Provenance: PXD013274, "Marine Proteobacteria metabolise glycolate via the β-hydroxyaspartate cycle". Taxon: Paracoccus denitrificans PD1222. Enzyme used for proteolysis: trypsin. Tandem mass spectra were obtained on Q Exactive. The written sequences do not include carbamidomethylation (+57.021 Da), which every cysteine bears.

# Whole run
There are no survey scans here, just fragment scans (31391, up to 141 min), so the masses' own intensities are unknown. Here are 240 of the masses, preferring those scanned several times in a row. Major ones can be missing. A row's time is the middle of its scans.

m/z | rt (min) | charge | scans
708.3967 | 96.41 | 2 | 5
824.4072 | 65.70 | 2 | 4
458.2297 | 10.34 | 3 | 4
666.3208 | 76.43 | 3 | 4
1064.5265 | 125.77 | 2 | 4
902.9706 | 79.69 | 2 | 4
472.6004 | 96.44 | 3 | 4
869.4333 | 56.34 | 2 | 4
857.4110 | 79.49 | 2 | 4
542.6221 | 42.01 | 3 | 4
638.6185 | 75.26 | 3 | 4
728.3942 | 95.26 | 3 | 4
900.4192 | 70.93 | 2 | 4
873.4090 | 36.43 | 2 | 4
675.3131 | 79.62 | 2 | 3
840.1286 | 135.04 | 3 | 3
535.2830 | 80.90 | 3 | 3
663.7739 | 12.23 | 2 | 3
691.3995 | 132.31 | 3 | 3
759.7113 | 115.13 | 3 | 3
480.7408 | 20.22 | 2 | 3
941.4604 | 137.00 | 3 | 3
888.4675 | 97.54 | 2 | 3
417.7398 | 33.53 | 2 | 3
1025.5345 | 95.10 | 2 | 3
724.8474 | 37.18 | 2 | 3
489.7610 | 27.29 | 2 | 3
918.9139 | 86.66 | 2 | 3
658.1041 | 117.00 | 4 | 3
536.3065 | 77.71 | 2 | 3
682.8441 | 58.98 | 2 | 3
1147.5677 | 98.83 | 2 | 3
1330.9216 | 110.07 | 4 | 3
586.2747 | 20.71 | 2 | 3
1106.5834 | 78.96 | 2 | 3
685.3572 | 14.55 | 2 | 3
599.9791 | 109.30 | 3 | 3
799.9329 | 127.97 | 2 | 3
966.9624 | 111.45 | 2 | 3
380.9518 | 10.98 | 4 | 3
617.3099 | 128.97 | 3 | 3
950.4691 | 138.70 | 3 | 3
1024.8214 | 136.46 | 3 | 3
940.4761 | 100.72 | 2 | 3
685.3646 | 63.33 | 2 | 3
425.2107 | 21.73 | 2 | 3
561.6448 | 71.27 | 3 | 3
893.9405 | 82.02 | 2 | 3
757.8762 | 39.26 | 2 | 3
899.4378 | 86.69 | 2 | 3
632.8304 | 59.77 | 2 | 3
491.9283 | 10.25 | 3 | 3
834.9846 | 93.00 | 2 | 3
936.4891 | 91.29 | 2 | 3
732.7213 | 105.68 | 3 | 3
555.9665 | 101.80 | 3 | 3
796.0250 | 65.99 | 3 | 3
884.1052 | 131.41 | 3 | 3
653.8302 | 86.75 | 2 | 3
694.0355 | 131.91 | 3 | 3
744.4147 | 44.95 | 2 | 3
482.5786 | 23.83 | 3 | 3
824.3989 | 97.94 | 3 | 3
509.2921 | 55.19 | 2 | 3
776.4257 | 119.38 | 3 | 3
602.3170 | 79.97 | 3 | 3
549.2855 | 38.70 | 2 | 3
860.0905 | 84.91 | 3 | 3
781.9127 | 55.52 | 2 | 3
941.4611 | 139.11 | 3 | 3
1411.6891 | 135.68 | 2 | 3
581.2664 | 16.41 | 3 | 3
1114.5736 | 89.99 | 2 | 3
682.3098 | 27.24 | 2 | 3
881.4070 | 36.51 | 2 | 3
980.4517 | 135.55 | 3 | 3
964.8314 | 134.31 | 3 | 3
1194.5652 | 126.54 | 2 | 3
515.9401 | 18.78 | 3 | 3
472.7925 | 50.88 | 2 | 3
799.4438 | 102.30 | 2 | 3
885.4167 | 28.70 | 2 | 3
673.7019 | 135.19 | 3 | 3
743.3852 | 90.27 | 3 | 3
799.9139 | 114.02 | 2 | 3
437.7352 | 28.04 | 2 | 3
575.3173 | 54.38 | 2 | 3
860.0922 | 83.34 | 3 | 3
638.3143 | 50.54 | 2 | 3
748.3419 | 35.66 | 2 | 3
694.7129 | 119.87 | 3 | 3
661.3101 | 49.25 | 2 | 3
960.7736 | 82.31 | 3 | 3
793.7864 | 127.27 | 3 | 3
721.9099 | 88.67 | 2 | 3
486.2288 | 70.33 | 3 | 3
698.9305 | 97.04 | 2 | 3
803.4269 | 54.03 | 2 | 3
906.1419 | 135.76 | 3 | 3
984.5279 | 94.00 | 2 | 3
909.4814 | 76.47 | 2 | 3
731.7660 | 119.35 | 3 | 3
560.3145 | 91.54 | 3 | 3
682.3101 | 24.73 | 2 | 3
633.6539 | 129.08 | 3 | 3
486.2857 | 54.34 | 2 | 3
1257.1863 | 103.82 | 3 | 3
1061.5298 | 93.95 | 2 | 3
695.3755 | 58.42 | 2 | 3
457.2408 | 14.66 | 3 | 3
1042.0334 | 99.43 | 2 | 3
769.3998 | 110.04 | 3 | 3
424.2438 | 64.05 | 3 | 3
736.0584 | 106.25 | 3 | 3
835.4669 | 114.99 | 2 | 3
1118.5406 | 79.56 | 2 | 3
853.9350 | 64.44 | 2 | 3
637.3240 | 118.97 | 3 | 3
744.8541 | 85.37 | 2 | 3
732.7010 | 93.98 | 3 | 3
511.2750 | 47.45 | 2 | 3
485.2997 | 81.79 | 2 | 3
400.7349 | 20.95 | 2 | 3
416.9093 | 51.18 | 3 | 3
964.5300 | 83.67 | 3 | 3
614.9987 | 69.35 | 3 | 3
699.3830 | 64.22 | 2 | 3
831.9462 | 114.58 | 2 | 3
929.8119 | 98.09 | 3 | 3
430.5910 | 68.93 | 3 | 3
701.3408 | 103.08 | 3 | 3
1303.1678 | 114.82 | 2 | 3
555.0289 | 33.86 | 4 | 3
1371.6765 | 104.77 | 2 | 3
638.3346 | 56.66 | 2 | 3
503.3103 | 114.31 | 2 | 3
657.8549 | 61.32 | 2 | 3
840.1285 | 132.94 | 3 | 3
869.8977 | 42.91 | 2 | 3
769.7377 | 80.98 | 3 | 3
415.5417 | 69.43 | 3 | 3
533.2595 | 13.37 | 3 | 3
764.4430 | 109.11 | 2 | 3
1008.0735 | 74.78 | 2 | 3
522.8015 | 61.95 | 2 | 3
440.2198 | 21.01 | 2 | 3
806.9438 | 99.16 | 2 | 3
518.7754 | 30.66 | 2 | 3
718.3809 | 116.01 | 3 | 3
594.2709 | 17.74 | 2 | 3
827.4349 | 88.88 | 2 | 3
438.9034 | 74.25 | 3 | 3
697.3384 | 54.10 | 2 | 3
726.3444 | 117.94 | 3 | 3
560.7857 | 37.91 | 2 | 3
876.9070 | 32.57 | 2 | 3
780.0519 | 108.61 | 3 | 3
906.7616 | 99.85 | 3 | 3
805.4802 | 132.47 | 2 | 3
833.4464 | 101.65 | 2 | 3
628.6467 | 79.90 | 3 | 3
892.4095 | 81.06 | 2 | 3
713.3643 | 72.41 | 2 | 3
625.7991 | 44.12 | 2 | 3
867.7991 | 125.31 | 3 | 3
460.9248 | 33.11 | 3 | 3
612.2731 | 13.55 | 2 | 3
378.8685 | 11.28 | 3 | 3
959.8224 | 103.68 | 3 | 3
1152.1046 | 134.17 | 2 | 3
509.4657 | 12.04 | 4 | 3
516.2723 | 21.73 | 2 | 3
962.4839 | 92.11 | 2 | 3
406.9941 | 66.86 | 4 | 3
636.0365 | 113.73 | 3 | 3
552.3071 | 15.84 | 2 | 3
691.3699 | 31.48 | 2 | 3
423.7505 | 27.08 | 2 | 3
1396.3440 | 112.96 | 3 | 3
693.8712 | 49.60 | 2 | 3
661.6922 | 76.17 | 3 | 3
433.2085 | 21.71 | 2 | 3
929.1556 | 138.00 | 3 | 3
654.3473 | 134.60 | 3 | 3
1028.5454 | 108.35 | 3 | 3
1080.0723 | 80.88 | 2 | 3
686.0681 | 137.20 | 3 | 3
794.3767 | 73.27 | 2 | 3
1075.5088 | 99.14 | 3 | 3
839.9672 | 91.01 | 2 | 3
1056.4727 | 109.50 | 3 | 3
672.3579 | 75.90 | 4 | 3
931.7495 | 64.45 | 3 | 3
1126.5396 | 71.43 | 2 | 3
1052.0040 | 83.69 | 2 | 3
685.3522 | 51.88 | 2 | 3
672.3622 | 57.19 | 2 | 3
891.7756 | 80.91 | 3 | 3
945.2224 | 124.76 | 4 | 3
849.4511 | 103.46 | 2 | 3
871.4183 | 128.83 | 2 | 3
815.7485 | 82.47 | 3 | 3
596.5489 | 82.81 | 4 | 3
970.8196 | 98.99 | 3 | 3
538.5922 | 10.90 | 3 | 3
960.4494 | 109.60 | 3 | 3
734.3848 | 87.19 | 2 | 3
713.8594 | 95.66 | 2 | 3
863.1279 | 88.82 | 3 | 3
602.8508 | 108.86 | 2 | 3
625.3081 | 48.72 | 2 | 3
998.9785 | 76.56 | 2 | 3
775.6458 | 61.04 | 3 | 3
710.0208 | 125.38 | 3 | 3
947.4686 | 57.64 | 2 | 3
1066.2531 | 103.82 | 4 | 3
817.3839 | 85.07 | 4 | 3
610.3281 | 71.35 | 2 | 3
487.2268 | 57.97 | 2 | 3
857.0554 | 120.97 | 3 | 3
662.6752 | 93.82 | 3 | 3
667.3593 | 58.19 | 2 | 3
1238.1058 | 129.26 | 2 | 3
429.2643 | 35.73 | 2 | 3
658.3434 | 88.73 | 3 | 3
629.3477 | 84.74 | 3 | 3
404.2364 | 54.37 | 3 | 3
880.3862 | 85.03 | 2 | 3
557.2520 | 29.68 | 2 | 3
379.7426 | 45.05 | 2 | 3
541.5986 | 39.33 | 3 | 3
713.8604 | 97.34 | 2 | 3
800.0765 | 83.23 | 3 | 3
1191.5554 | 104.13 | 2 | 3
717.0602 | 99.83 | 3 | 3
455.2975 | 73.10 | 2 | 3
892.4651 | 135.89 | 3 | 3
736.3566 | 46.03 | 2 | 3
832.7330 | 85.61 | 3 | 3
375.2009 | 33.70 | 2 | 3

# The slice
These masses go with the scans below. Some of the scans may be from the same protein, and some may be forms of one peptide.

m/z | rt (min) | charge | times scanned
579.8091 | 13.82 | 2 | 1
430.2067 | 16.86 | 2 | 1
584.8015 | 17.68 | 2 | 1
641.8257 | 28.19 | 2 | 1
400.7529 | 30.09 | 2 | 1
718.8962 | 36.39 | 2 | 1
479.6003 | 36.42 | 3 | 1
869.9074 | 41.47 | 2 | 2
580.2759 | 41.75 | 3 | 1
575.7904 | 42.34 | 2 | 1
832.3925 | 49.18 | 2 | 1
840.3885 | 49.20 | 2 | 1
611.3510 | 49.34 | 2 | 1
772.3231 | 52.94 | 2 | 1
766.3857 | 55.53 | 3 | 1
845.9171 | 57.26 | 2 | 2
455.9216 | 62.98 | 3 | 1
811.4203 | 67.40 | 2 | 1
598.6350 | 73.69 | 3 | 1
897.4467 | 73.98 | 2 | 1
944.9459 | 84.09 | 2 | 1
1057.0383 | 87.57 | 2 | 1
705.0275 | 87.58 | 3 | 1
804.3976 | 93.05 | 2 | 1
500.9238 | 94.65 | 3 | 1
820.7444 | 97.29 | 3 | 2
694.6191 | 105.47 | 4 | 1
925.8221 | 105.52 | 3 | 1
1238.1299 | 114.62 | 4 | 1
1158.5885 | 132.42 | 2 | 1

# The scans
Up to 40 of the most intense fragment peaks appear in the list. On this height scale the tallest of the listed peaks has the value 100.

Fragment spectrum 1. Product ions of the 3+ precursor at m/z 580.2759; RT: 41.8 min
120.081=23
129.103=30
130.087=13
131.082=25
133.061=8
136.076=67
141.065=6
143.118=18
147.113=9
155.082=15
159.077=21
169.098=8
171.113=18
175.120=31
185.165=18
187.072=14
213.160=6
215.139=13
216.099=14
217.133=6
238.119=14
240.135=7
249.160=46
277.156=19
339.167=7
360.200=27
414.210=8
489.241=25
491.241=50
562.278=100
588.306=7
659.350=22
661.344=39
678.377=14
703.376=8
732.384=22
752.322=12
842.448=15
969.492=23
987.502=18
Peak assignments:
mz,ion
131.082,internal GT-CO
136.076,imm. Y
141.065,internal GT-H2O
143.118,internal AV-CO
155.082,internal PG
159.077,internal GT
171.113,internal AV
175.120,y1
249.160,a2
277.156,b2
360.200,y3
491.241,y4
562.278,y5
661.344,y6
732.384,y7
969.492,y10-H2O
987.502,y10
Proposed peptide: IYDSGSEPGTAVAMANR (prob. 99%)
Source protein: Amino acid/amide ABC transporter substrate-binding protein, HAAT family (Pden_3957, A1B929)

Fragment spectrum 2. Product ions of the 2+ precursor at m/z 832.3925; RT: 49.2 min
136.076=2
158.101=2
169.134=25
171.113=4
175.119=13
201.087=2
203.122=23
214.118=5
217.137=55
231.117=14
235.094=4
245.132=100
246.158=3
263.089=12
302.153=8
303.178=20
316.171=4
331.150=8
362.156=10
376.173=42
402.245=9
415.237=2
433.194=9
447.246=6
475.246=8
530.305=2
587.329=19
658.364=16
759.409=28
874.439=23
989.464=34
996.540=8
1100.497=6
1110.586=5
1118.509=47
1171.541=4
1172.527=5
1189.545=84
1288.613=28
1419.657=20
Peak assignments:
mz,ion
171.113,internal VA
175.119,y1
201.087,internal AE
203.122,internal MV-CO
217.137,a2
231.117,internal MV
235.094,internal MM-CO
245.132,b2
246.158,y2
263.089,internal MM
302.153,internal MVA
303.178,y3
362.156,internal MMV
376.173,b3
402.245,y4
433.194,internal MMVA
447.246,a4
475.246,b4
530.305,y5
587.329,y6
658.364,y7
759.409,y8
874.439,y9
989.464,y10
1100.497,y11-H2O
1118.509,y11
1171.541,y12-H2O
1172.527,y12-NH3
1189.545,y12
1288.613,y13
1419.657,y14
Proposed peptide: IMMVAEDDTAGQVGAR (prob. 99%)
Source protein: Amino acid/amide ABC transporter substrate-binding protein, HAAT family (Pden_3957, A1B929)

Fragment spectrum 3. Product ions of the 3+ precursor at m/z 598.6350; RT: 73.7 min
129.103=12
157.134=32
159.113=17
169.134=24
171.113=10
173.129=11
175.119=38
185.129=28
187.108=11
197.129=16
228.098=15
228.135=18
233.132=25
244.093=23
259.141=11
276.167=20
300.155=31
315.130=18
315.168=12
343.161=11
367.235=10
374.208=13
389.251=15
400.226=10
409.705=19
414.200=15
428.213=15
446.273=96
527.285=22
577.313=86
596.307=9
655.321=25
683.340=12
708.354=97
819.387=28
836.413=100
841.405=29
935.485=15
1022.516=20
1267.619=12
Peak assignments:
mz,ion
157.134,a2
159.113,internal VS-CO
171.113,internal GL
175.119,y1
185.129,b2
187.108,internal VS
228.135,internal VQ
244.093,internal DAG
259.141,y2-NH3
276.167,y2
300.155,b3
315.130,internal ADAG
315.168,internal SVQ
343.161,internal DAGV
389.251,y3
409.705,y7-H2O^2
428.213,b5
446.273,y4
527.285,b6
577.313,y5
596.307,b7-H2O
683.340,b8-H2O
708.354,y6
819.387,y7-NH3
836.413,y7
841.405,b10-H2O
935.485,y8
1022.516,y9
1267.619,y12
Proposed peptide: LADAGVSSASVQMMGLTR (prob. 99%)
Source protein: Amino acid/amide ABC transporter substrate-binding protein, HAAT family (Pden_3957, A1B929)

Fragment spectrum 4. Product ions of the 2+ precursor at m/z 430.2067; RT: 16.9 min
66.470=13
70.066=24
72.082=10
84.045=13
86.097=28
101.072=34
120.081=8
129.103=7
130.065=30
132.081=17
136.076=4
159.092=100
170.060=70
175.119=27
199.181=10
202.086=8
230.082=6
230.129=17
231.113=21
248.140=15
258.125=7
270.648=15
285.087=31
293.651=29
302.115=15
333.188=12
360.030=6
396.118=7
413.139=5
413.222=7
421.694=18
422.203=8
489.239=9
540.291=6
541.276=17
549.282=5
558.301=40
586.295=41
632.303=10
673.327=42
Peak assignments:
mz,ion
70.066,imm. P
84.045,imm. Q-NH3
101.072,imm. Q
159.092,imm. W
175.119,y1
270.648,y5-H2O^2
302.115,b2
333.188,y3
421.694,precursor-NH3^2
540.291,y5-H2O
541.276,y5-NH3
558.301,y5
673.327,y6
Proposed peptide: WDQPSAR (prob. 99%)
Source protein: Amino acid/amide ABC transporter substrate-binding protein, HAAT family (Pden_3957, A1B929)

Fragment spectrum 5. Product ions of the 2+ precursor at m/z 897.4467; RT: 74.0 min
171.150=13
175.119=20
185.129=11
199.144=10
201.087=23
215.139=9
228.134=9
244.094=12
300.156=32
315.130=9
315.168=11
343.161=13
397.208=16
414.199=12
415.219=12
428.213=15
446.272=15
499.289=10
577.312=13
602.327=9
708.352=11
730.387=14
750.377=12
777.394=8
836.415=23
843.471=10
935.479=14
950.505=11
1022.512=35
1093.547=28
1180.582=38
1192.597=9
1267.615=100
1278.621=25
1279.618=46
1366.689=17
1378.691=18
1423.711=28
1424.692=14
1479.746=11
The same neutral mass as scan 3, at another charge and at about the same time. The peaks in common include scan 3's y1, y4, y5, y6, y7, y8, y9 and y12.
Peak assignments:
mz,ion
175.119,y1
185.129,b2
215.139,internal LT
228.134,internal VQ
244.094,internal DAG
300.156,b3
315.130,internal ADAG
315.168,internal SVQ
343.161,internal DAGV
428.213,b5
446.272,y4
577.312,y5
708.352,y6
836.415,y7
935.479,y8
1022.512,y9
1093.547,y10
1180.582,y11
1267.615,y12
1366.689,y13
1423.711,y14
Proposed peptide: LADAGVSSASVQMMGLTR (prob. 99%)
Source protein: Amino acid/amide ABC transporter substrate-binding protein, HAAT family (Pden_3957, A1B929)

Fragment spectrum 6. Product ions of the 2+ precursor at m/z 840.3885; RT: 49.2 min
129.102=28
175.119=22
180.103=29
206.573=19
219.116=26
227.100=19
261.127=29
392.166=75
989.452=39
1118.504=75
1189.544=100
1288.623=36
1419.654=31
Relative to scan 2, this peptide measures about 15.99 Da heavier. The peaks in common include scan 2's y1, y10, y11, y12, y13 and y14. Shifted by that mass: scan 2's b2 to 261.127, b3 to 392.166.
Peak assignments:
mz,ion
175.119,y1
261.127,b2
392.166,b3
989.452,y10
1118.504,y11
1189.544,y12
1288.623,y13
1419.654,y14
Proposed peptide: IM(+15.99)MVAEDDTAGQVGAR (prob. 90%)
Source protein: Amino acid/amide ABC transporter substrate-binding protein, HAAT family (Pden_3957, A1B929)

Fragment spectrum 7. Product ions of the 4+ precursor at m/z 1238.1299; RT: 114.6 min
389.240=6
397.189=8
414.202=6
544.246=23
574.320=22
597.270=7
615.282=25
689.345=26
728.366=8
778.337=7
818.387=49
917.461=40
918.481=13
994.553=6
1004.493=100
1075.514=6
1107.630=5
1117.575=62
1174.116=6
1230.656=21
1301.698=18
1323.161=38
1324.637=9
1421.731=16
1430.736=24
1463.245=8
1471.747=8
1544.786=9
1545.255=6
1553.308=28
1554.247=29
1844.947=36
Peak assignments: none
Proposed peptide: no confident match

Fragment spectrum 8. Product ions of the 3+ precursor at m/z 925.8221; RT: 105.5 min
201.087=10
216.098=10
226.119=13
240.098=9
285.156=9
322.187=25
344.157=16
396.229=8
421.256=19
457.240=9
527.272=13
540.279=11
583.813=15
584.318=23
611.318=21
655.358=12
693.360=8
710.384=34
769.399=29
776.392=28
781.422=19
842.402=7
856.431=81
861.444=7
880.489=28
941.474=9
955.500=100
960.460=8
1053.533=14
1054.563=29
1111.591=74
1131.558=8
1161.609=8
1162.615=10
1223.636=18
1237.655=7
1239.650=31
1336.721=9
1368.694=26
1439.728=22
Peak assignments:
mz,ion
201.087,internal AE
216.098,internal SQ
226.119,internal APG
285.156,internal NAV
322.187,y2
344.157,internal SQQ
396.229,b5
421.256,y3
457.240,internal SQQL
540.279,internal PGASLN
584.318,y4
611.318,y11-H2O^2
655.358,y5
693.360,b8-NH3
710.384,b8
769.399,y6
781.422,b9
856.431,y7
880.489,b10
955.500,y8
1054.563,y9
1111.591,y10
1223.636,b13
1239.650,y11
1336.721,b14
1368.694,y12
1439.728,y13
Proposed peptide: VAPGASLNAVSQQLAEQGVVSNAYVFR (prob. 99%)
Source protein: Endolytic murein transglycosylase (mltG, A1B643)

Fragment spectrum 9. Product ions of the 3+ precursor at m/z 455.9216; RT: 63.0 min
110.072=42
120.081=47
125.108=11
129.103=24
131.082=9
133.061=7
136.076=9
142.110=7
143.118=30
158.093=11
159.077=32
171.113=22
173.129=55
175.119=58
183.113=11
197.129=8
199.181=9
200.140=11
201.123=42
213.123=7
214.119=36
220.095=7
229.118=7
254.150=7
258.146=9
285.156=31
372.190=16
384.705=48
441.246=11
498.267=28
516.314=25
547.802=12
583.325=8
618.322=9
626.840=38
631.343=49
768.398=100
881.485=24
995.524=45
Peak assignments:
mz,ion
110.072,imm. H
131.082,internal SA-CO
143.118,internal AV-CO
158.093,y1-NH3
159.077,internal SA
171.113,internal AV
173.129,a2
175.119,y1
183.113,b2-H2O
201.123,b2
214.119,internal VN
254.150,b3-H2O
258.146,internal SAV
285.156,internal AVN
372.190,internal SAVN
384.705,y6^2
441.246,y7^2
498.267,y8^2
516.314,y4
547.802,y9^2
583.325,y10^2
618.322,y11-NH3^2
626.840,y11^2
631.343,y5
768.398,y6
881.485,y7
995.524,y8
Proposed peptide: LSAVNIHDVLER (prob. 99%)
Source protein: histidine kinase (Pden_4130, A1B9K0)

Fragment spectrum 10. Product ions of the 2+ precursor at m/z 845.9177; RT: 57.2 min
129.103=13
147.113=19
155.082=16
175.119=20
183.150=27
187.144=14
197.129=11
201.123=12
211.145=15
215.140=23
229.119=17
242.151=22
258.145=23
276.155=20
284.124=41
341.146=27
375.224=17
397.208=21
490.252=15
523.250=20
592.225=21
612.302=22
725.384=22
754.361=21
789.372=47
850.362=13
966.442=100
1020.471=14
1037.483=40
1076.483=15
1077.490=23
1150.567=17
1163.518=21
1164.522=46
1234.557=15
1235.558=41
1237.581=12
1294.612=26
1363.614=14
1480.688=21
Peak assignments:
mz,ion
129.103,y1-H2O
147.113,y1
155.082,internal PG
183.150,a2
201.123,internal SL
211.145,b2
229.119,internal VE
258.145,y2-H2O
276.155,y2
284.124,internal PGE
341.146,internal PGEG
375.224,y3
397.208,b4
490.252,y4
523.250,b6-H2O
592.225,internal PDTYD
725.384,b8
754.361,y6
789.372,y15^2
966.442,y8
1037.483,y9
1150.567,y10
1237.581,y11
1294.612,y12
1480.688,y14
Proposed peptide: LPGEGSLAPDTYDVEK (prob. 90%)
Source protein: Endolytic murein transglycosylase (mltG, A1B643)

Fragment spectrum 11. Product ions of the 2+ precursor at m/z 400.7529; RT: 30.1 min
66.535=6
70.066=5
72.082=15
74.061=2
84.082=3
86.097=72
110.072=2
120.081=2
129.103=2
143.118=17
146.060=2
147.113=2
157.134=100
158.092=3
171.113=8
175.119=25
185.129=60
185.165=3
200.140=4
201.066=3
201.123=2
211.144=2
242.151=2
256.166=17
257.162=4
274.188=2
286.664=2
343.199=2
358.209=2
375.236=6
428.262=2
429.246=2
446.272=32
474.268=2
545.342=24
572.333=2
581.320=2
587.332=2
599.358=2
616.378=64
Peak assignments:
mz,ion
72.082,imm. V
74.061,imm. T
86.097,imm. L/I
143.118,internal AV-CO
157.134,a2
158.092,y1-NH3
171.113,internal AV
175.119,y1
185.129,b2
201.123,internal TV
242.151,internal AVA
256.166,b3
257.162,y2-NH3
274.188,y2
343.199,internal AVAT
358.209,y3-NH3
375.236,y3
428.262,y4-H2O
429.246,y4-NH3
446.272,y4
545.342,y5
616.378,y6
Proposed peptide: ALAVATVR (prob. 99%)
Source protein: Amino acid/amide ABC transporter substrate-binding protein, HAAT family (Pden_3957, A1B929)

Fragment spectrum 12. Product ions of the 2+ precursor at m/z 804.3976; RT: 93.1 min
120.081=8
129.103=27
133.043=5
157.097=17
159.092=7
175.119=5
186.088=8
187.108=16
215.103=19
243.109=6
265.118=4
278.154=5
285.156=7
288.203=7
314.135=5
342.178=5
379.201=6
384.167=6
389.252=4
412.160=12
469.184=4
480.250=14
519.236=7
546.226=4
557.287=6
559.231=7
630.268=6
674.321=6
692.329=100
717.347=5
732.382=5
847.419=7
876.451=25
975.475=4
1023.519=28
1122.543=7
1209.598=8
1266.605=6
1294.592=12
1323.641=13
Peak assignments:
mz,ion
120.081,imm. F
129.103,a2
157.097,b2
159.092,imm. W
186.088,internal QG
243.109,internal QGG
278.154,y2
285.156,b3
314.135,internal PDT
342.178,b4
379.201,y3
480.250,y4
546.226,internal PDTTM
674.321,y6-H2O
692.329,y6
717.347,y13-H2O^2
876.451,y8
1023.519,y9
1209.598,y10
1323.641,y12
Proposed peptide: GVQGGWFAIPDTTMK (prob. 99%)
Source protein: Amino acid/amide ABC transporter substrate-binding protein, HAAT family (Pden_3957, A1B929)

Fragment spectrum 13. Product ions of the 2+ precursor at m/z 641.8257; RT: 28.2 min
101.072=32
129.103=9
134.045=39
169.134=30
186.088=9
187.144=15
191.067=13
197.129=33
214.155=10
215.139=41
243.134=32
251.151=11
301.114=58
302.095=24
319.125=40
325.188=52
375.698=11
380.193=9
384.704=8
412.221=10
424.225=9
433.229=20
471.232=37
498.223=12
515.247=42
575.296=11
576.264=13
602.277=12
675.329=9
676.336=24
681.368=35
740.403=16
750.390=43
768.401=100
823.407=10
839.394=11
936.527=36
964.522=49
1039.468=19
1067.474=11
Peak assignments:
mz,ion
101.072,a1
134.045,y1
169.134,internal PV-CO
186.088,internal QG
191.067,y2
197.129,internal PV
301.114,y3-H2O
302.095,y3-NH3
319.125,y3
325.188,internal PVQ
375.698,b7-H2O^2
384.704,b7^2
412.221,internal SPVQ
424.225,b8-H2O^2
433.229,b8^2
471.232,b4
498.223,y5-NH3
515.247,y5
602.277,y6
681.368,b6
740.403,a7
750.390,b7-H2O
768.401,b7
936.527,a9
964.522,b9
Proposed peptide: QRGEPLSPVQGD (prob. 99%)
Source protein: Endolytic murein transglycosylase (mltG, A1B643)

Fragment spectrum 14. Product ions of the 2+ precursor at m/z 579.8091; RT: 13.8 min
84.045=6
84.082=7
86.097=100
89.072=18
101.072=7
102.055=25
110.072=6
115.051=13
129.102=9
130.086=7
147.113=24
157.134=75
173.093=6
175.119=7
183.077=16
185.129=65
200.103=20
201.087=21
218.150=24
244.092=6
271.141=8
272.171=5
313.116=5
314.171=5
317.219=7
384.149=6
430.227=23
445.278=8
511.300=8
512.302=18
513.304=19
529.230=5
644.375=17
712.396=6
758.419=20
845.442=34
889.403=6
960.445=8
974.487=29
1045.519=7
Peak assignments:
mz,ion
84.045,imm. E-H2O
84.082,imm. K-NH3
86.097,imm. L/I
101.072,imm. Q
102.055,imm. E
129.102,y1-H2O
130.086,y1-NH3
147.113,y1
157.134,a2
173.093,internal AE-CO
183.077,internal AE-H2O
185.129,b2
200.103,internal AQ
201.087,internal AE
218.150,y2
314.171,b3
317.219,y3
445.278,y4
644.375,y6
758.419,y7
845.442,y8
974.487,y9
1045.519,y10
Proposed peptide: LAESNAQQVAK (prob. 99%)
Source protein: 3-keto-5-aminohexanoate cleavage protein (Pden_4648, A1BB15)

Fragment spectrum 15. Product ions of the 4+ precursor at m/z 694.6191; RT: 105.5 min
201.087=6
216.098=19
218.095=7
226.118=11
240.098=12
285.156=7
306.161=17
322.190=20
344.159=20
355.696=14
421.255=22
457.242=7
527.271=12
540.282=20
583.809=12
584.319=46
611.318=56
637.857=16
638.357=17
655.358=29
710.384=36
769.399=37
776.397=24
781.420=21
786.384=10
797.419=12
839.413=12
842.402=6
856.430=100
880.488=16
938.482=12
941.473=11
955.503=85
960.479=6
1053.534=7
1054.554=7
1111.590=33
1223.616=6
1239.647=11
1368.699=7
The same neutral mass as scan 8, in a different charge state and at about the same time. Recurring here: scan 8's y4, y5, y6, y7, y8, y10, y11 and y12.
Peak assignments:
mz,ion
201.087,internal AE
216.098,internal SQ
226.118,internal APG
285.156,internal NAV
322.190,y2
344.159,internal SQQ
421.255,y3
457.242,internal SQQL
584.319,y4
611.318,y11-H2O^2
655.358,y5
710.384,b8
769.399,y6
781.420,b9
856.430,y7
880.488,b10
955.503,y8
1111.590,y10
1239.647,y11
1368.699,y12
Proposed peptide: VAPGASLNAVSQQLAEQGVVSNAYVFR (prob. 99%)
Source protein: Endolytic murein transglycosylase (mltG, A1B643)

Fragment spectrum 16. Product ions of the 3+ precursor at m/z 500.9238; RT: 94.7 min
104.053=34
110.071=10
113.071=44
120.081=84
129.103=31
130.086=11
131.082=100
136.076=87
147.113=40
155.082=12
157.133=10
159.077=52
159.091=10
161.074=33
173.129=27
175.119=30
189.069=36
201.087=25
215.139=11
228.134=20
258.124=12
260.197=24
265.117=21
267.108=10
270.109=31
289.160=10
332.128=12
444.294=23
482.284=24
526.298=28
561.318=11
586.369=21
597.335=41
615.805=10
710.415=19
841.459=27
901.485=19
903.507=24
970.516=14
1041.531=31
Peak assignments:
mz,ion
104.053,imm. M
110.071,imm. H
129.103,y1-H2O
130.086,y1-NH3
131.082,a2
147.113,y1
159.077,b2
260.197,y2
332.128,internal MAE
526.298,y4
597.335,y5
710.415,y6
841.459,y7
1041.531,y9
Proposed peptide: SAIGMAEMLAHEIK (prob. 99%)
Source protein: histidine kinase (Pden_4130, A1B9K0)

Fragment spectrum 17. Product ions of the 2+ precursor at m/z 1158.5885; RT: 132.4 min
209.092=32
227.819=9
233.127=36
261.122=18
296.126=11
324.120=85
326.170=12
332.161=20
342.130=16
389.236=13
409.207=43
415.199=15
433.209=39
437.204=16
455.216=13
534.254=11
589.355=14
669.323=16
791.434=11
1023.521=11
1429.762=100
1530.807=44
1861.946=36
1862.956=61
Peak assignments:
mz,ion
209.092,b2-H2O
233.127,internal PY-CO
261.122,internal PY
324.120,b3-H2O
326.170,internal PDL
332.161,internal PYA
342.130,b3
389.236,y3
433.209,internal PYAT
437.204,b4-H2O
455.216,b4
534.254,b5-H2O
589.355,y5
791.434,y7
1429.762,y13
1530.807,y14
1861.946,y17
1862.956,y17 M+1
Proposed peptide: EPDLPYATPEEALVMASIIEK (prob. 90%)
Source protein: Endolytic murein transglycosylase (mltG, A1B643)

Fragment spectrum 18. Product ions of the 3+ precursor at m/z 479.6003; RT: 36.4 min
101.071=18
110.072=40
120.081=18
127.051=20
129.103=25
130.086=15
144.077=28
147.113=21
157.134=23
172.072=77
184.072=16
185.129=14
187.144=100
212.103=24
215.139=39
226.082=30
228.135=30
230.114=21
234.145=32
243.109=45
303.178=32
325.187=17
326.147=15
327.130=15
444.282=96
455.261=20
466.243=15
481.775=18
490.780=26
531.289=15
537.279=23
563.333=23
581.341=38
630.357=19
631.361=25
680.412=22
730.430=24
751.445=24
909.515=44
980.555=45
Peak assignments:
mz,ion
110.072,imm. H
129.103,y1-H2O
130.086,y1-NH3
144.077,a2
147.113,y1
157.134,internal LA-CO
172.072,b2
185.129,internal LA
187.144,internal TL-CO
212.103,internal GAT-H2O
215.139,internal TL
226.082,b3-NH3
230.114,internal GAT
234.145,y2
243.109,b3
326.147,b4-H2O
327.130,b4-NH3
444.282,y4
455.261,y9^2
481.775,y10-H2O^2
490.780,y10^2
563.333,y5-H2O
581.341,y5
680.412,y6
751.445,y7
909.515,y9
980.555,y10
Proposed peptide: NGATLAGTAVHPLSK (prob. 99%)
Source protein: Amino acid/amide ABC transporter substrate-binding protein, HAAT family (Pden_3957, A1B929)

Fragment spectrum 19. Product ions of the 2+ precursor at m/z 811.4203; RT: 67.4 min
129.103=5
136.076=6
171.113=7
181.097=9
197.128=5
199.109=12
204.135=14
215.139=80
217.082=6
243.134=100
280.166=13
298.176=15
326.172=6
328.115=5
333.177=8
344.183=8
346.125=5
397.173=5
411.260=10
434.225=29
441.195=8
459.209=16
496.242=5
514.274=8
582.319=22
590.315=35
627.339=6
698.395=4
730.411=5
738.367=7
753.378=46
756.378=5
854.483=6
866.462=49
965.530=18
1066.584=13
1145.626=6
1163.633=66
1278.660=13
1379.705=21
Peak assignments:
mz,ion
129.103,y1-H2O
136.076,imm. Y
171.113,internal PT-CO
181.097,internal PT-H2O
199.109,internal PT
204.135,y2
215.139,a2
217.082,internal TD
243.134,b2
280.166,internal PTV-H2O
298.176,internal PTV
326.172,b3-H2O
328.115,internal ETD-H2O
333.177,y3
344.183,b3
346.125,internal ETD
411.260,internal PTVI
434.225,y4
441.195,b4-H2O
459.209,b4
582.319,y11^2
590.315,y6
738.367,b7-H2O
753.378,y7
756.378,b7
866.462,y8
965.530,y9
1066.584,y10
1145.626,y11-H2O
1163.633,y11
1278.660,y12
1379.705,y13
Proposed peptide: LETDPTVIYGVTEGK (prob. 99%)
Source protein: Endolytic murein transglycosylase (mltG, A1B643)

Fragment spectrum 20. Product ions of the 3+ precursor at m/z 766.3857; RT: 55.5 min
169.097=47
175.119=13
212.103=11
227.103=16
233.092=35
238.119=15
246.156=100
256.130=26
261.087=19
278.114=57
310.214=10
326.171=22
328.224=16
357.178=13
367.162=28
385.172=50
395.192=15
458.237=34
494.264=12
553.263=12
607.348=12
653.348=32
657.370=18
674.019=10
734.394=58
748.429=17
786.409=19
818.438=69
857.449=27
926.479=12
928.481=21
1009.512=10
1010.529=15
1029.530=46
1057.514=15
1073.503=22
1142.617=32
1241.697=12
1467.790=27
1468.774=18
Peak assignments:
mz,ion
169.097,internal PA
175.119,y1
212.103,internal NP
227.103,internal EP
238.119,internal PAS-H2O
246.156,y2
256.130,internal PAS
261.087,b2-NH3
278.114,b2
326.171,internal PEV
385.172,internal PASE
395.192,internal EPAP
458.237,y4
494.264,internal PAPEV
553.263,internal PASEPA
607.348,internal PAPEVI
657.370,y6
674.019,y20^3
734.394,y14^2
786.409,y7
818.438,y16^2
857.449,y8
926.479,y18^2
928.481,y9
1010.529,y20^2
1029.530,y10
1142.617,y11
1241.697,y12
1467.790,y14
Proposed peptide: YNPASEPAPEVITAAEAKPDAR (prob. 99%)
Source protein: Endolytic murein transglycosylase (mltG, A1B643)

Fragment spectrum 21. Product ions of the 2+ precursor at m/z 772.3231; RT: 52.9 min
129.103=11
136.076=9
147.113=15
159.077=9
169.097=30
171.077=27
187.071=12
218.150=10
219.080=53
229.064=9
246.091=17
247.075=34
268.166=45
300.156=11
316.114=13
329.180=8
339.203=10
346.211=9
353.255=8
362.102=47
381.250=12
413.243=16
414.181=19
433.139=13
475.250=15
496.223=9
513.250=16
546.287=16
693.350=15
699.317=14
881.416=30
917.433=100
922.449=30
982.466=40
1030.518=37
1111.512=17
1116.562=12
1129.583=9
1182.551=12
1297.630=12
Peak assignments:
mz,ion
129.103,y1-H2O
147.113,y1
159.077,internal TG
187.071,internal DA
218.150,y2
219.080,a2
229.064,b2-H2O
247.075,b2
316.114,internal DAE
329.180,y3-NH3
346.211,y3
362.102,b3
433.139,b4
475.250,y4
546.287,y5
693.350,y6
881.416,y8
982.466,y9
1111.512,y10
1182.551,y11
Proposed peptide: DMDAETGMFAEQAK (prob. 99%)
Source protein: Endolytic murein transglycosylase (mltG, A1B643)
Probable second peptide in the scan: MNPAVLPGEDSGSIR, charge 2, m/z 771.88; its peaks: b2 246.091, b4 414.181, b5 513.250, y9 917.433, y10 1030.518, y11 1129.583

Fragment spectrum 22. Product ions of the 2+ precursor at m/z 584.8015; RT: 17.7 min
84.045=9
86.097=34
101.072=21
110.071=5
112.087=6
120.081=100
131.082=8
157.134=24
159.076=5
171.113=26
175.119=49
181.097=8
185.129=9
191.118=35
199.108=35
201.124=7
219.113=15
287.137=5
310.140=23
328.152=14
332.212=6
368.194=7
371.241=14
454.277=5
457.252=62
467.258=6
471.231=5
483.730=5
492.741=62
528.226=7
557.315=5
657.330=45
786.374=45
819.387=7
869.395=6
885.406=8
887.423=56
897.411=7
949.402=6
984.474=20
Peak assignments:
mz,ion
84.045,imm. E-H2O
86.097,imm. L/I
101.072,imm. Q
112.087,imm. R-NH3
157.134,a2
171.113,internal PT-CO
175.119,y1
181.097,internal PT-H2O
185.129,b2
199.108,internal PT
310.140,internal PTE-H2O
328.152,internal PTE
457.252,y4
492.741,y9^2
528.226,internal PTEAE
657.330,y6
786.374,y7
887.423,y8
984.474,y9
Proposed peptide: LAPTEAEPQGR (prob. 99%)
Source protein: histidine kinase (Pden_4130, A1B9K0)

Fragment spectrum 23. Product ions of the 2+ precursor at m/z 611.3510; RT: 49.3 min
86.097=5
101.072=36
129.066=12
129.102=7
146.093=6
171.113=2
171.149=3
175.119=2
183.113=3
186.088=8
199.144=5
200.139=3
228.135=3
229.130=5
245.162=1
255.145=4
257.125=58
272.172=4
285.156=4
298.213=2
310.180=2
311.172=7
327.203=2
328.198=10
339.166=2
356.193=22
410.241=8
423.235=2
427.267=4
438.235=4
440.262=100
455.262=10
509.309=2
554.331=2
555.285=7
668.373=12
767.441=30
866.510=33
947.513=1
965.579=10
Peak assignments:
mz,ion
86.097,imm. L/I
101.072,a2
129.066,b2
171.149,internal VV-CO
175.119,y1
186.088,internal GQ
199.144,internal VV
200.139,internal QV-CO
228.135,internal QV
229.130,a3
255.145,y2-NH3
257.125,b3
272.172,y2
285.156,internal GQV
298.213,internal VVV
327.203,internal QVV
328.198,a4
339.166,b4-NH3
356.193,b4
423.235,y4-NH3
427.267,a5
438.235,b5-NH3
440.262,y4
455.262,b5
554.331,b6
555.285,y5
668.373,y6
767.441,y7
866.510,y8
965.579,y9
Proposed peptide: AGQVVVLDPAPR (prob. 99%)
Source protein: Amino acid/amide ABC transporter substrate-binding protein, HAAT family (Pden_3957, A1B929)

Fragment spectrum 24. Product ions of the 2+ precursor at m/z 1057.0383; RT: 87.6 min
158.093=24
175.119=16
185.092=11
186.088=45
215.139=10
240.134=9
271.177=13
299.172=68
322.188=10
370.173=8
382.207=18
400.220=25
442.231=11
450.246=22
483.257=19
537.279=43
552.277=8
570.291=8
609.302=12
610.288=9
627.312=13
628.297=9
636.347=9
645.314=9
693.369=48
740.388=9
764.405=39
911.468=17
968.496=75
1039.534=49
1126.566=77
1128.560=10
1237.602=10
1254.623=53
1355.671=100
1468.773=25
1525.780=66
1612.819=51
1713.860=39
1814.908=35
Peak assignments:
mz,ion
158.093,a2
175.119,y1
186.088,b2
215.139,internal LT
271.177,a3
299.172,b3
322.188,y2
382.207,b4-H2O
400.220,b4
450.246,y4
483.257,b5-H2O
537.279,y5
570.291,b6-H2O
627.312,b7-H2O
628.297,b7-NH3
636.347,y6
693.369,y7
740.388,b8-H2O
764.405,y8
911.468,y9
968.496,y10
1039.534,y11
1126.566,y12
1128.560,b12-NH3
1237.602,y13-NH3
1254.623,y13
1355.671,y14
1525.780,y16
1612.819,y17
1713.860,y18
1814.908,y19
Proposed peptide: NALTTSGLTQSAGFAGVSGAFR (prob. 99%)
Source protein: Amino acid/amide ABC transporter substrate-binding protein, HAAT family (Pden_3957, A1B929)

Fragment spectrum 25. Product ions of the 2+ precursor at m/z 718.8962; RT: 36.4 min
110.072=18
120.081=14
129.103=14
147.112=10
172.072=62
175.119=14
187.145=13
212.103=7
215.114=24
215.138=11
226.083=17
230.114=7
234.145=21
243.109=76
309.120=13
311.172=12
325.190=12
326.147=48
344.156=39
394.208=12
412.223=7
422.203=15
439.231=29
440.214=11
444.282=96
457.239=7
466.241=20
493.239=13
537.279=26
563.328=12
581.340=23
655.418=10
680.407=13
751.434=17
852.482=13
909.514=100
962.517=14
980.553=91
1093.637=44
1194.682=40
Same neutral mass as scan 18, at another charge and at about the same time. The peaks in common include scan 18's y1, y2, y4, y5, y6, y7, y9 and y10.
Peak assignments:
mz,ion
110.072,imm. H
129.103,y1-H2O
147.112,y1
172.072,b2
187.145,internal TL-CO
212.103,internal GAT-H2O
215.114,a3
215.138,internal TL
226.083,b3-NH3
230.114,internal GAT
234.145,y2
243.109,b3
326.147,b4-H2O
344.156,b4
439.231,b5-H2O
440.214,b5-NH3
444.282,y4
457.239,b5
537.279,b12-NH3^2
563.328,y5-H2O
581.340,y5
680.407,y6
751.434,y7
852.482,y8
909.514,y9
980.553,y10
1093.637,y11
1194.682,y12
Proposed peptide: NGATLAGTAVHPLSK (prob. 99%)
Source protein: Amino acid/amide ABC transporter substrate-binding protein, HAAT family (Pden_3957, A1B929)

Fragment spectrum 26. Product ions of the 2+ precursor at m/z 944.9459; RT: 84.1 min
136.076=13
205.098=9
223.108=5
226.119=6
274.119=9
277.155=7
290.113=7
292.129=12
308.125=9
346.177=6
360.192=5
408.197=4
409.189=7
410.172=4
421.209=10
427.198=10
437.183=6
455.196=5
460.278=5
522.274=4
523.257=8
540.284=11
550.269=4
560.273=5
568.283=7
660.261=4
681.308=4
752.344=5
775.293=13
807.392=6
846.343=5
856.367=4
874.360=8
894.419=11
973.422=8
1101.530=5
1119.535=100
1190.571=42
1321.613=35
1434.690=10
Peak assignments:
mz,ion
136.076,imm. Y
205.098,b2
226.119,internal PQ
274.119,b3-H2O
277.155,internal YL
290.113,internal GSY-H2O
292.129,b3
308.125,internal GSY
408.197,internal YLM
421.209,internal GSYL
427.198,a4
437.183,b4-H2O
455.196,b4
460.278,y4
540.284,a5
550.269,b5-H2O
560.273,y10^2
568.283,b5
681.308,b6-H2O
752.344,b7-H2O
807.392,y7
894.419,y8
1101.530,y10-H2O
1119.535,y10
1190.571,y11
1321.613,y12
1434.690,y13
Proposed peptide: FGSYLMAPQSSMEDVVK (prob. 99%)
Source protein: Endolytic murein transglycosylase (mltG, A1B643)

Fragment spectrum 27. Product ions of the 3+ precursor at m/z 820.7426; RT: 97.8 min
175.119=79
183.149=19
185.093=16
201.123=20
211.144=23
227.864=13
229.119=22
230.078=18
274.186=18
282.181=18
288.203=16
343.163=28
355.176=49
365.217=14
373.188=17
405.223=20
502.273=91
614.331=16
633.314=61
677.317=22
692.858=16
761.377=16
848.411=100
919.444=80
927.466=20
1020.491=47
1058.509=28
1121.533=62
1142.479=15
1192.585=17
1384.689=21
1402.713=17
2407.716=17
Peak assignments:
mz,ion
175.119,y1
183.149,internal PL-CO
211.144,internal PL
274.186,y2
282.181,internal PLA
355.176,b3-H2O
373.188,b3
502.273,y5
614.331,b6
633.314,y6
692.858,y14-H2O^2
761.377,y7
848.411,y8
919.444,y9
927.466,b10
1020.491,y10
1058.509,b11
1121.533,y11
1192.585,y12
1402.713,y14
Proposed peptide: WSVLGAGGAQMPLATTASQMGGNVR (prob. 99%)
Source protein: 3-keto-5-aminohexanoate cleavage protein (Pden_4648, A1BB15)

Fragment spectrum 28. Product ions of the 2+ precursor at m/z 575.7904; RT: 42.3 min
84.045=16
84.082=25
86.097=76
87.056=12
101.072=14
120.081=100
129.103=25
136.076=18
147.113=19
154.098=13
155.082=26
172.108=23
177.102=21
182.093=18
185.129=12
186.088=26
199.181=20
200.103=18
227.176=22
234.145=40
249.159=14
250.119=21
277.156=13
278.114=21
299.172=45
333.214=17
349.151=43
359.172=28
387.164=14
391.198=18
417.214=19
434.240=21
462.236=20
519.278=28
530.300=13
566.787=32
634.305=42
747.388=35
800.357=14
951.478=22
Peak assignments:
mz,ion
84.045,imm. E-H2O
84.082,imm. K-NH3
86.097,imm. L/I
101.072,a1
120.081,imm. F
129.103,y1-H2O
147.113,y1
172.108,a2
182.093,b2-H2O
200.103,b2
234.145,y2
333.214,y3
387.164,b4-NH3
519.278,y5
566.787,precursor-H2O^2
634.305,y6
747.388,y7
800.357,b8-H2O
951.478,y9
Proposed peptide: QAGFLDGEVSK (prob. 99%)
Source protein: Endolytic murein transglycosylase (mltG, A1B643)

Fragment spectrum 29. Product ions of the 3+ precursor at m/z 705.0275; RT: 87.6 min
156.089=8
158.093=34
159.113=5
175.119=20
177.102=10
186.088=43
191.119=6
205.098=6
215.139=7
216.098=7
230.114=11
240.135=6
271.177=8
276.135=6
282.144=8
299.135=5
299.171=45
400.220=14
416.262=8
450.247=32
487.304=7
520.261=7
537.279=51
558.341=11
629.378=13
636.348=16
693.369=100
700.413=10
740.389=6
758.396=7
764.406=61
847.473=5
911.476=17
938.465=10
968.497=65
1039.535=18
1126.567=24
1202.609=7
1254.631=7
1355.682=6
Same neutral mass as scan 24, in a different charge state and at about the same time. Recurring here: scan 24's y7, y8, y9, y10, y11, y12, y13 and y14.
Peak assignments:
mz,ion
158.093,a2
175.119,y1
177.102,internal GF-CO
186.088,b2
205.098,internal GF
215.139,internal LT
216.098,internal QS
230.114,internal TQ
271.177,a3
276.135,internal AGF
282.144,b3-NH3
299.171,b3
400.220,b4
450.247,y4
537.279,y5
636.348,y6
693.369,y7
740.389,b8-H2O
764.406,y8
911.476,y9
968.497,y10
1039.535,y11
1126.567,y12
1202.609,b13
1254.631,y13
1355.682,y14
Proposed peptide: NALTTSGLTQSAGFAGVSGAFR (prob. 99%)
Source protein: Amino acid/amide ABC transporter substrate-binding protein, HAAT family (Pden_3957, A1B929)

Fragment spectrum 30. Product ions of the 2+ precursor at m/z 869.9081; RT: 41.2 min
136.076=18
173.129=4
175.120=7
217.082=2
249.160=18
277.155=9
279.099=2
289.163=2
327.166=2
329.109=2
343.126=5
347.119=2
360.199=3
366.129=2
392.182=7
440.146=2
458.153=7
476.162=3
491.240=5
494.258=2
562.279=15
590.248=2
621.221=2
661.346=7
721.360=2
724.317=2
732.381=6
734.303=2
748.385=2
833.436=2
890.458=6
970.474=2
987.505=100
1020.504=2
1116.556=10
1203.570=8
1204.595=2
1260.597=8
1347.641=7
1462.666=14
The same neutral mass as scan 1, in a different charge state. Shared peaks include scan 1's b2, y1, y3, y4, y5, y6, y7 and y10.
Peak assignments:
mz,ion
136.076,imm. Y
175.120,y1
217.082,internal SE
249.160,a2
277.155,b2
279.099,internal YD
289.163,y2
327.166,internal PGTA
347.119,internal DSGS
360.199,y3
366.129,internal YDS
392.182,b3
491.240,y4
494.258,y10^2
562.279,y5
661.346,y6
732.381,y7
734.303,b7-H2O
833.436,y8
890.458,y9
970.474,y10-NH3
987.505,y10
1116.556,y11
1203.570,y12
1260.597,y13
1347.641,y14
1462.666,y15
Proposed peptide: IYDSGSEPGTAVAMANR (prob. 99%)
Source protein: Amino acid/amide ABC transporter substrate-binding protein, HAAT family (Pden_3957, A1B929)

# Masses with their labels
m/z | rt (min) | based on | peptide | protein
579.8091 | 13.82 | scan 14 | LAESNAQQVAK | 3-keto-5-aminohexanoate cleavage protein (A1BB15)
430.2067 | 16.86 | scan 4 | WDQPSAR | Amino acid/amide ABC transporter substrate-binding protein, HAAT family (A1B929)
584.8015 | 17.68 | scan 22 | LAPTEAEPQGR | histidine kinase (A1B9K0)
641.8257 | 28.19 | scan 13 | QRGEPLSPVQGD | mltG
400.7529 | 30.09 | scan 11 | ALAVATVR | Amino acid/amide ABC transporter substrate-binding protein, HAAT family (A1B929)
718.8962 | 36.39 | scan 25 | NGATLAGTAVHPLSK | Amino acid/amide ABC transporter substrate-binding protein, HAAT family (A1B929)
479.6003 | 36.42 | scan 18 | NGATLAGTAVHPLSK | Amino acid/amide ABC transporter substrate-binding protein, HAAT family (A1B929)
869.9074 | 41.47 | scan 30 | IYDSGSEPGTAVAMANR | Amino acid/amide ABC transporter substrate-binding protein, HAAT family (A1B929)
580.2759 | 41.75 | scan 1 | IYDSGSEPGTAVAMANR | Amino acid/amide ABC transporter substrate-binding protein, HAAT family (A1B929)
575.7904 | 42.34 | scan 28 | QAGFLDGEVSK | mltG
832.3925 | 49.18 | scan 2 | IMMVAEDDTAGQVGAR | Amino acid/amide ABC transporter substrate-binding protein, HAAT family (A1B929)
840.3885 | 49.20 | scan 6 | IM(+15.99)MVAEDDTAGQVGAR | Amino acid/amide ABC transporter substrate-binding protein, HAAT family (A1B929)
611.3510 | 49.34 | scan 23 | AGQVVVLDPAPR | Amino acid/amide ABC transporter substrate-binding protein, HAAT family (A1B929)
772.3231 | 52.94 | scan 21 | DMDAETGMFAEQAK | mltG
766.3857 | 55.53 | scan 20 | YNPASEPAPEVITAAEAKPDAR | mltG
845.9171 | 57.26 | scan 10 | LPGEGSLAPDTYDVEK | mltG
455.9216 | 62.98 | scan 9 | LSAVNIHDVLER | histidine kinase (A1B9K0)
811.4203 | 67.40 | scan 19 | LETDPTVIYGVTEGK | mltG
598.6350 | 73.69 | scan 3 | LADAGVSSASVQMMGLTR | Amino acid/amide ABC transporter substrate-binding protein, HAAT family (A1B929)
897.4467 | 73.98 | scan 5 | LADAGVSSASVQMMGLTR | Amino acid/amide ABC transporter substrate-binding protein, HAAT family (A1B929)
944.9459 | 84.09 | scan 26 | FGSYLMAPQSSMEDVVK | mltG
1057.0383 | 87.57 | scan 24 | NALTTSGLTQSAGFAGVSGAFR | Amino acid/amide ABC transporter substrate-binding protein, HAAT family (A1B929)
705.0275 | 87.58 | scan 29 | NALTTSGLTQSAGFAGVSGAFR | Amino acid/amide ABC transporter substrate-binding protein, HAAT family (A1B929)
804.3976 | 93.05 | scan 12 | GVQGGWFAIPDTTMK | Amino acid/amide ABC transporter substrate-binding protein, HAAT family (A1B929)
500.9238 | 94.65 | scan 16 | SAIGMAEMLAHEIK | histidine kinase (A1B9K0)
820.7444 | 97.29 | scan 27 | WSVLGAGGAQMPLATTASQMGGNVR | 3-keto-5-aminohexanoate cleavage protein (A1BB15)
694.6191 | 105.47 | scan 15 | VAPGASLNAVSQQLAEQGVVSNAYVFR | mltG
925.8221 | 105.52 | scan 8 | VAPGASLNAVSQQLAEQGVVSNAYVFR | mltG
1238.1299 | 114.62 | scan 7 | unassigned | -
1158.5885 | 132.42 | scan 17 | EPDLPYATPEEALVMASIIEK | mltG

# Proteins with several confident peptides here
- Scans 1, 2, 3, 4, 5, 6, 11, 12, 18, 23, 24, 25, 29 and 30: 9 peptides of Amino acid/amide ABC transporter substrate-binding protein, HAAT family (Pden_3957, A1B929). These scans cover residues 96-112, 184-199, 208-222, 261-285, 290-304, 343-364 and 374-393 of its 400 residues.
- Scans 8, 10, 13, 15, 17, 19, 20, 21, 26 and 28: 9 peptides of Endolytic murein transglycosylase (mltG, A1B643). These scans cover residues 46-72, 86-102, 131-166, 186-212, 239-259, 284-298 and 381-392 of its 392 residues.
- Scans 9, 16 and 22: 3 peptides of histidine kinase (Pden_4130, A1B9K0). These scans cover residues 158-171, 224-235 and 304-314 of its 385 residues.
- Scans 14 and 27: 2 peptides of 3-keto-5-aminohexanoate cleavage protein (Pden_4648, A1BB15). These scans cover residues 231-255 and 269-279 of its 311 residues.